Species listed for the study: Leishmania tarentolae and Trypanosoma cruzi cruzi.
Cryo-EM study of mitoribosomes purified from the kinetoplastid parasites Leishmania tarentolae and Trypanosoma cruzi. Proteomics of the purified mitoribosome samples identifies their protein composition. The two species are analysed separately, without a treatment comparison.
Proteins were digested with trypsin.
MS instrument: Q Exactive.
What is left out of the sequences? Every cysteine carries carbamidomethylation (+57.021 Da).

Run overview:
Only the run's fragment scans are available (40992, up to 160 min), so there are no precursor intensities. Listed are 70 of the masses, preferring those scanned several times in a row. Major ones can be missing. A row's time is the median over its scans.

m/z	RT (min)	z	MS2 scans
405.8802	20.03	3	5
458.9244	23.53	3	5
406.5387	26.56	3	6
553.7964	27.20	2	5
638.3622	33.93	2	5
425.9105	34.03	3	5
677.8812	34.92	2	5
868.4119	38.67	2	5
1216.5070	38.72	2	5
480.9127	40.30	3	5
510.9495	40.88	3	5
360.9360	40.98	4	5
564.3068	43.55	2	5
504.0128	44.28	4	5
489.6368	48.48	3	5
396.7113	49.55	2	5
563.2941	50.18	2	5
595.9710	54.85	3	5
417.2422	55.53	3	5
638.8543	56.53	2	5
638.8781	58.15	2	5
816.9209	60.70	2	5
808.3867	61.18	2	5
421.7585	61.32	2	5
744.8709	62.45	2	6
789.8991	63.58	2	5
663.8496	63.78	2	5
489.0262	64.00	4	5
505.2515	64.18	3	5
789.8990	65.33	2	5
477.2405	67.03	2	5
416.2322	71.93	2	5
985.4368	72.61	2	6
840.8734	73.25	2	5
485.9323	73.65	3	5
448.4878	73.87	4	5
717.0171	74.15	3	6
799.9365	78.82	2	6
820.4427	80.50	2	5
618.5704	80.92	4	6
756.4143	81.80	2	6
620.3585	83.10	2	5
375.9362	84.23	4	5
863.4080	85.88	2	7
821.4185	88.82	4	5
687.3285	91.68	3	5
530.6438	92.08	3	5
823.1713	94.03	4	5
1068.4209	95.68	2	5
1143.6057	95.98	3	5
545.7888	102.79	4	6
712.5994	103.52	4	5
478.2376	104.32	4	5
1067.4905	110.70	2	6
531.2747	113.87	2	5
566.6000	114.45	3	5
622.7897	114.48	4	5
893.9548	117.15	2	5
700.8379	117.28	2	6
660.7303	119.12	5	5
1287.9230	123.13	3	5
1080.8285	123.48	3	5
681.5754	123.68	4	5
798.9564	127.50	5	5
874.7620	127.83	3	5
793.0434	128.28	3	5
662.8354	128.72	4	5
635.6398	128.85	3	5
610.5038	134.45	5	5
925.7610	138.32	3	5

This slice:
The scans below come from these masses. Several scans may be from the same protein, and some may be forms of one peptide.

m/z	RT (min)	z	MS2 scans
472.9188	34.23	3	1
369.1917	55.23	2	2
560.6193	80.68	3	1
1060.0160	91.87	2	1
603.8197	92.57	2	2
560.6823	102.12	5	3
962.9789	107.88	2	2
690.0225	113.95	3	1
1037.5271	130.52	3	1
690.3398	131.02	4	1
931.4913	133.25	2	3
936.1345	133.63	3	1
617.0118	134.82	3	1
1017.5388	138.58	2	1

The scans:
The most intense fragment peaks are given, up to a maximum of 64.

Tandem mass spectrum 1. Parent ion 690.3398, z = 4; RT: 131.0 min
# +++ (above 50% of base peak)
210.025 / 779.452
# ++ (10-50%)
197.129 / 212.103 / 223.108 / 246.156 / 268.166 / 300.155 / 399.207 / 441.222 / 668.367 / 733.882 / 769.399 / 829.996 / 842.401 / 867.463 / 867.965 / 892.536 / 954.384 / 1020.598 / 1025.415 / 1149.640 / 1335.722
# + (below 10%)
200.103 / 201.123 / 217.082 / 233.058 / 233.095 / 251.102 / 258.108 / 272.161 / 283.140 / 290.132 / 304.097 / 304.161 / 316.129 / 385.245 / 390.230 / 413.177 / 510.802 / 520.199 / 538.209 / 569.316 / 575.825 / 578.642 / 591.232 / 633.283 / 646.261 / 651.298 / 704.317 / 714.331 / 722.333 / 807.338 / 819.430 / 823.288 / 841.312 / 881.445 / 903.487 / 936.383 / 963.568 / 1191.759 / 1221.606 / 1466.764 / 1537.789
Fragment matches: -
Call: none found

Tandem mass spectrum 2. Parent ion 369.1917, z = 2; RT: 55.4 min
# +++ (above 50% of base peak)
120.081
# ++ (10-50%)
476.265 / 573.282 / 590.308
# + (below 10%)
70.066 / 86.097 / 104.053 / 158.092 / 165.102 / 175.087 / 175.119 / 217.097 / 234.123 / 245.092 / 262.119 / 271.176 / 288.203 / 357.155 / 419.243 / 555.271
Fragment matches: -
Call: no peptide assigned

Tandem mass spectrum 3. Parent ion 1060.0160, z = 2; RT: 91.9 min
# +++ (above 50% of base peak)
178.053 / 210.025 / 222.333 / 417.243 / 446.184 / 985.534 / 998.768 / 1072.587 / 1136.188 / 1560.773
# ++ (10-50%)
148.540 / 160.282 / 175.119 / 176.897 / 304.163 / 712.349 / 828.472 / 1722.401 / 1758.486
Fragment matches: 175.119 [y1 +R], 304.163 [y2 +E], 417.243 [y3 +L], 985.534 [y9], 1072.587 [y10 +S], 1560.773 [y15], 446.184 [b5]
Call: SSAEALSSENASGQNIGVLER
Match confidence: very likely
From: Uncharacterized protein (LtaPh_3104000, A0A640KU65)

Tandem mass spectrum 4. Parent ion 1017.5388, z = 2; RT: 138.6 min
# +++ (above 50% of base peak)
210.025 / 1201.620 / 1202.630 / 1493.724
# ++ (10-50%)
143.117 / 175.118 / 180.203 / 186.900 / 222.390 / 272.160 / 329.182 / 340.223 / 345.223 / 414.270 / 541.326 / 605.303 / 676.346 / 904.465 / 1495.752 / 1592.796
Fragment matches: 175.118 [y1 +R], 345.223 [y3 +GI], 605.303 [y5 +ME], 676.346 [y6 +A], 904.465 [y8 +LD], 1201.620 [y11 +PSL], 1493.724 [y13 +YE], 1592.796 [y14 +V], 272.160 [b3 +GIT], 329.182 [b4 +G], 541.326 [b6 +LV], 143.117 [a2], 1202.630 [y11 iso1]
Call: GITGLVYEPSLLDAMEGIR
Match confidence: very likely
From: Citrate synthase (LtaPh_1807051, A0A640KJY8)

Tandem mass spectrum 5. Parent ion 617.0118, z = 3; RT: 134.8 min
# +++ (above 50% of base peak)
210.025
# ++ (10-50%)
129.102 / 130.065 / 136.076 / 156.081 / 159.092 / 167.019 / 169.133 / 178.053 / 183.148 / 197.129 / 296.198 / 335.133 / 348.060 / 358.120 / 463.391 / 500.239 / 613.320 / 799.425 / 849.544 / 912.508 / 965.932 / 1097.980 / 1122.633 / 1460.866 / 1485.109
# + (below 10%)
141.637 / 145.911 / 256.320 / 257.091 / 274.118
Fragment matches: 500.239 [y4], 613.320 [y5 +I], 799.425 [y7 +SV], 912.508 [y8 +L], 1122.633 [y10 +PL], 274.118 [b2 +WS], 296.198 [internal PVV], 159.092 [imm. W]
Call: WSPVVSAPLLSVIGMHR
Match confidence: very likely
From: Uncharacterized protein (LtaPh_3104000, A0A640KU65)

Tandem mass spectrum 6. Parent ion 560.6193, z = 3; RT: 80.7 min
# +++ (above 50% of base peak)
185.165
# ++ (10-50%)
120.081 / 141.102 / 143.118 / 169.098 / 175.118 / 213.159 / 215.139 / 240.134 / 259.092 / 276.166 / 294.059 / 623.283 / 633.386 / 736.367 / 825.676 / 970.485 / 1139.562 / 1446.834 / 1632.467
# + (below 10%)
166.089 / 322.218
Fragment matches: 175.118 [y1 +R], 276.166 [y2 +T], 623.283 [y5 +SME], 736.367 [y6 +L], 970.485 [y8 +PH], 213.159 [b2 +VL], 185.165 [a2], 141.102 [internal AP-CO], 169.098 [internal AP], 240.134 [internal APA], 259.092 [internal EE]
Call: VLEEAPAPHLSMETR
Match confidence: very likely
From: Methylcrotonoyl-coa carboxylase biotinylated subunitprotein-like protein (LtaPh_3136200, A0A640KPA4)

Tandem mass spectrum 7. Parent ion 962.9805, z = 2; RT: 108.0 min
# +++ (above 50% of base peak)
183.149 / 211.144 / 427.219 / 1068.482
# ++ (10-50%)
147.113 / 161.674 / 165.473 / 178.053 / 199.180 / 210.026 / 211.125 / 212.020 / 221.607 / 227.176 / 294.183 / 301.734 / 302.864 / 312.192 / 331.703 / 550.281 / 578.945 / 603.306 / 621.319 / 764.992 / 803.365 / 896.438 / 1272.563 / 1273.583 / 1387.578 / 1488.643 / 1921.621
Fragment matches: 147.113 [y1 +K], 550.281 [y6], 621.319 [y7 +A], 896.438 [y10 +SST], 1068.482 [y12 +GD], 1272.563 [y14 +GF], 1387.578 [y15 +D], 1488.643 [y16 +T], 227.176 [b2 +LL], 603.306 [y7-H2O], 199.180 [a2], 294.183 [internal PLT-H2O], 312.192 [internal PLT], 427.219 [internal PLTD]
Call: LLPLTDGFGDSSTAGGTSTK
Match confidence: very likely
From: Methylcrotonoyl-coa carboxylase biotinylated subunitprotein-like protein (LtaPh_3136200, A0A640KPA4)

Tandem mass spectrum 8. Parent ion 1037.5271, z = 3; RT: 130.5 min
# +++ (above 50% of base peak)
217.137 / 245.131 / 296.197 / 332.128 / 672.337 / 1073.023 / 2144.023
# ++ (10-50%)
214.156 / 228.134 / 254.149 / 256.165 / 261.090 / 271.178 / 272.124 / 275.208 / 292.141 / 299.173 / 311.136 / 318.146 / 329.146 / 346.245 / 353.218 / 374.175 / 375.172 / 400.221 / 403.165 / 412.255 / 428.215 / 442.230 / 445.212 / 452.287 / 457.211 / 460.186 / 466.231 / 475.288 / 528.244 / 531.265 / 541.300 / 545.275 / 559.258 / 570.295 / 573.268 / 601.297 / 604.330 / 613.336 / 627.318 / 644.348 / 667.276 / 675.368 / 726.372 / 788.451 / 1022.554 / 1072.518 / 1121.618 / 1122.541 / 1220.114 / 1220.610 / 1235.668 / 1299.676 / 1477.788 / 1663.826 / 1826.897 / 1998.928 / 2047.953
Fragment matches: 275.208 [y2 +KK], 346.245 [y3 +A], 475.288 [y4 +E], 604.330 [y5 +E], 675.368 [y6 +A], 788.451 [y7 +L], 1022.554 [y9 +SF], 1235.668 [y11 +NV], 1663.826 [y15], 1826.897 [y16 +Y], 2144.023 [y19 +PGY], 1072.518 [y19++], 1220.114 [y22++ +PVV], 245.131 [b2 +IM], 374.175 [b3 +E], 445.212 [b4 +A], 573.268 [b6 +AG], 672.337 [b7 +V], 217.137 [a2], 545.275 [a6], 644.348 [a7], 228.134 [internal AGV], 254.149 [internal GVP], 261.090 [internal ME], 272.124 [internal EAA], 296.197 [internal VPV], 299.173 [internal AAGV], 318.146 [internal PGY], 329.146 [internal EAAG], 332.128 [internal MEA], 353.218 [internal GVPV], 403.165 [internal MEAA], 613.336 [internal PVVPGY], 667.276 [internal PGYYGE], 1073.023 [y19++ iso1], 1220.610 [y22++ iso1]
Call: IMEAAGVPVVPGYYGENQNVSFLAEEAKK
Match confidence: near certain
From: Methylcrotonoyl-coa carboxylase biotinylated subunitprotein-like protein (LtaPh_3136200, A0A640KPA4)

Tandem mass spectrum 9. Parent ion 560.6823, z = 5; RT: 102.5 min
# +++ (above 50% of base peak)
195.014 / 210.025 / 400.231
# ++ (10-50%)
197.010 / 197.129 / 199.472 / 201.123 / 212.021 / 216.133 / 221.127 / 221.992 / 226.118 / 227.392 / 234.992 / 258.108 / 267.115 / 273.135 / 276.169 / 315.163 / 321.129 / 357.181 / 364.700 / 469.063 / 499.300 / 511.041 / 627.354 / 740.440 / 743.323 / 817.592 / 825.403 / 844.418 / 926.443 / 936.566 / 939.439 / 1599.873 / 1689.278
Fragment matches: -
Call: unidentified

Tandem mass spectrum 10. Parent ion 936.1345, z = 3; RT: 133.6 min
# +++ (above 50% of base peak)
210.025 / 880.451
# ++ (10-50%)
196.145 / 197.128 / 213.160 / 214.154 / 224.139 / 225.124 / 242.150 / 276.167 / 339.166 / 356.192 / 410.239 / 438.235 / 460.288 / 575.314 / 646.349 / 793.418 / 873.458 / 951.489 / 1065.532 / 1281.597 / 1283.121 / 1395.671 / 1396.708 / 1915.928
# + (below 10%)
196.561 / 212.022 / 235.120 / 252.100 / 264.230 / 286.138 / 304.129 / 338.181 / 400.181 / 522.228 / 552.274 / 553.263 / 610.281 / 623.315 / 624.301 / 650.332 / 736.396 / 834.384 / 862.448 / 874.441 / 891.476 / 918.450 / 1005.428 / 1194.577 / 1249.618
Fragment matches: 276.167 [y2 +TR], 460.288 [y4 +AI], 575.314 [y5 +D], 646.349 [y6 +A], 793.418 [y7 +F], 880.451 [y8 +S], 951.489 [y9 +A], 1065.532 [y10 +N], 1194.577 [y11 +E], 1281.597 [y12 +S], 1915.928 [y18], 1283.121 [y24++], 242.150 [b2 +QL], 356.192 [b3 +N], 891.476 [b8], 862.448 [y8-H2O], 224.139 [b2-H2O], 225.124 [b2-NH3], 338.181 [b3-H2O], 339.166 [b3-NH3], 438.235 [b4-NH3], 552.274 [b5-H2O], 553.263 [b5-NH3], 623.315 [b6-H2O], 624.301 [b6-NH3], 736.396 [b7-H2O], 873.458 [b8-H2O], 874.441 [b8-NH3], 1395.671 [b13-NH3], 214.154 [a2], 235.120 [internal HP], 286.138 [internal VDA], 400.181 [internal NVDA]
Call: QLNVDAIHPGYGFLSENASFADAITR
Match confidence: near certain
From: Methylcrotonoyl-coa carboxylase biotinylated subunitprotein-like protein (LtaPh_3136200, A0A640KPA4)

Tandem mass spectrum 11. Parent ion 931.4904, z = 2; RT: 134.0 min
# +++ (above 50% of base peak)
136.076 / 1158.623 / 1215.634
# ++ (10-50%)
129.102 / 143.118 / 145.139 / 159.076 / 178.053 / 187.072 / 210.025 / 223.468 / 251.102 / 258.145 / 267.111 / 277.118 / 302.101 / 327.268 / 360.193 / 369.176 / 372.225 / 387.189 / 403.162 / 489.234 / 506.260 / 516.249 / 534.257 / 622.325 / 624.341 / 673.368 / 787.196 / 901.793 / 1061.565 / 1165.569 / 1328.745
Fragment matches: 622.325 [y6], 1061.565 [y11], 1158.623 [y12 +P], 1215.634 [y13 +G], 1328.745 [y14 +I], 258.145 [b3 +SGI], 387.189 [b4 +E], 534.257 [b5 +F], 129.102 [y1-H2O], 369.176 [b4-H2O], 516.249 [b5-H2O], 506.260 [a5], 159.076 [internal AS], 277.118 [internal EF]
Call: SGIEFIGPPASAISLMGSK
Match confidence: very likely
From: Methylcrotonoyl-coa carboxylase biotinylated subunitprotein-like protein (LtaPh_3136200, A0A640KPA4)

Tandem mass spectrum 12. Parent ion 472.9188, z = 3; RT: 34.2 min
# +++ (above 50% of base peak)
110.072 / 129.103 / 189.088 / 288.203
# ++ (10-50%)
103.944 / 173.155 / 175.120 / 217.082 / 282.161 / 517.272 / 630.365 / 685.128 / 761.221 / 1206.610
Fragment matches: 175.120 [y1 +R], 288.203 [y2 +L], 517.272 [y4 +ND], 630.365 [y5 +I], 217.082 [b2 +SE], 189.088 [a2]
Call: SEADKQKINDLR
Match confidence: very likely
From: Citrate synthase (LtaPh_1807051, A0A640KJY8)

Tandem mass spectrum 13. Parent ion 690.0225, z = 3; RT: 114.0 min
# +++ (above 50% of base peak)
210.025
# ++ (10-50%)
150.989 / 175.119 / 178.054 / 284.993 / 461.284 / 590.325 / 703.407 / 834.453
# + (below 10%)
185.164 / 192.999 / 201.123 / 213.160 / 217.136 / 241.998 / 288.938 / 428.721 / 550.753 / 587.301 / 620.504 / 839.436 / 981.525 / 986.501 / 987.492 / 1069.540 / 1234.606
Fragment matches: 175.119 [y1 +R], 461.284 [y4 +SAK], 590.325 [y5 +E], 703.407 [y6 +L], 834.453 [y7 +M], 981.525 [y8 +F], 213.160 [b2 +IV], 839.436 [b7], 986.501 [b8 +F], 1234.606 [b10 +TF], 1069.540 [b9-H2O], 185.164 [a2]
Call: IVERPEDFTFMLESAKR
Match confidence: near certain
From: Methylcrotonoyl-coa carboxylase biotinylated subunitprotein-like protein (LtaPh_3136200, A0A640KPA4)

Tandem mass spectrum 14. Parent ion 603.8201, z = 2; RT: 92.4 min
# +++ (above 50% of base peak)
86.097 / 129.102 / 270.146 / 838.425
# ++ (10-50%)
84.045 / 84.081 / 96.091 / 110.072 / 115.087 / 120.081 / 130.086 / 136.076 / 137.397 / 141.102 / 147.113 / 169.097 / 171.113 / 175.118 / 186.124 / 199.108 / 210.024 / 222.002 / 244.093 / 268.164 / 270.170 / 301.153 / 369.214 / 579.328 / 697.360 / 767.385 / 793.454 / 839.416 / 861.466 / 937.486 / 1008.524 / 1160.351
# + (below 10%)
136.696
Fragment matches: 175.118 [y1 +R], 767.385 [y6], 838.425 [y7 +A], 937.486 [y8 +V], 1008.524 [y9 +A], 199.108 [b2 +TP], 270.146 [b3 +A], 369.214 [b4 +V], 171.113 [a2], 141.102 [internal PA-CO], 169.097 [internal PA], 268.164 [internal PAV], 86.097 [imm. L/I], 136.076 [imm. Y]
Call: TPAVAAMIYNR
Match confidence: near certain
From: Citrate synthase (LtaPh_1807051, A0A640KJY8)

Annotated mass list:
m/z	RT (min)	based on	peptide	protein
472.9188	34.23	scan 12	SEADKQKINDLR	Citrate synthase (A0A640KJY8)
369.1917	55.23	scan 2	unknown	-
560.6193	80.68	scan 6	VLEEAPAPHLSMETR	Methylcrotonoyl-coa carboxylase biotinylated subunitprotein-like protein (A0A640KPA4)
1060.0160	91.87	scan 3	SSAEALSSENASGQNIGVLER	Uncharacterized protein (A0A640KU65)
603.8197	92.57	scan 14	TPAVAAMIYNR	Citrate synthase (A0A640KJY8)
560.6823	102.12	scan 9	unknown	-
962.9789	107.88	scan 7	LLPLTDGFGDSSTAGGTSTK	Methylcrotonoyl-coa carboxylase biotinylated subunitprotein-like protein (A0A640KPA4)
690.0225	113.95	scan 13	IVERPEDFTFMLESAKR	Methylcrotonoyl-coa carboxylase biotinylated subunitprotein-like protein (A0A640KPA4)
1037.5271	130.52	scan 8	IMEAAGVPVVPGYYGENQNVSFLAEEAKK	Methylcrotonoyl-coa carboxylase biotinylated subunitprotein-like protein (A0A640KPA4)
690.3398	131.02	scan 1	unknown	-
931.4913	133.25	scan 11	SGIEFIGPPASAISLMGSK	Methylcrotonoyl-coa carboxylase biotinylated subunitprotein-like protein (A0A640KPA4)
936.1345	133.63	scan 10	QLNVDAIHPGYGFLSENASFADAITR	Methylcrotonoyl-coa carboxylase biotinylated subunitprotein-like protein (A0A640KPA4)
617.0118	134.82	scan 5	WSPVVSAPLLSVIGMHR	Uncharacterized protein (A0A640KU65)
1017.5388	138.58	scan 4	GITGLVYEPSLLDAMEGIR	Citrate synthase (A0A640KJY8)

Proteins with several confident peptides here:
- Scans 3 and 5: 2 peptides of Uncharacterized protein (LtaPh_3104000, A0A640KU65). These scans cover residues 167-187 and 416-432 of its 730 residues.
- Scans 4, 12 and 14: 3 peptides of Citrate synthase (LtaPh_1807051, A0A640KJY8). These scans cover residues 33-44, 66-84 and 204-214 of its 470 residues.
- Scans 6, 7, 8, 10, 11 and 13: 6 peptides of Methylcrotonoyl-coa carboxylase biotinylated subunitprotein-like protein (LtaPh_3136200, A0A640KPA4). These scans cover residues 128-172, 178-206, 226-242, 294-308 and 644-663 of its 732 residues.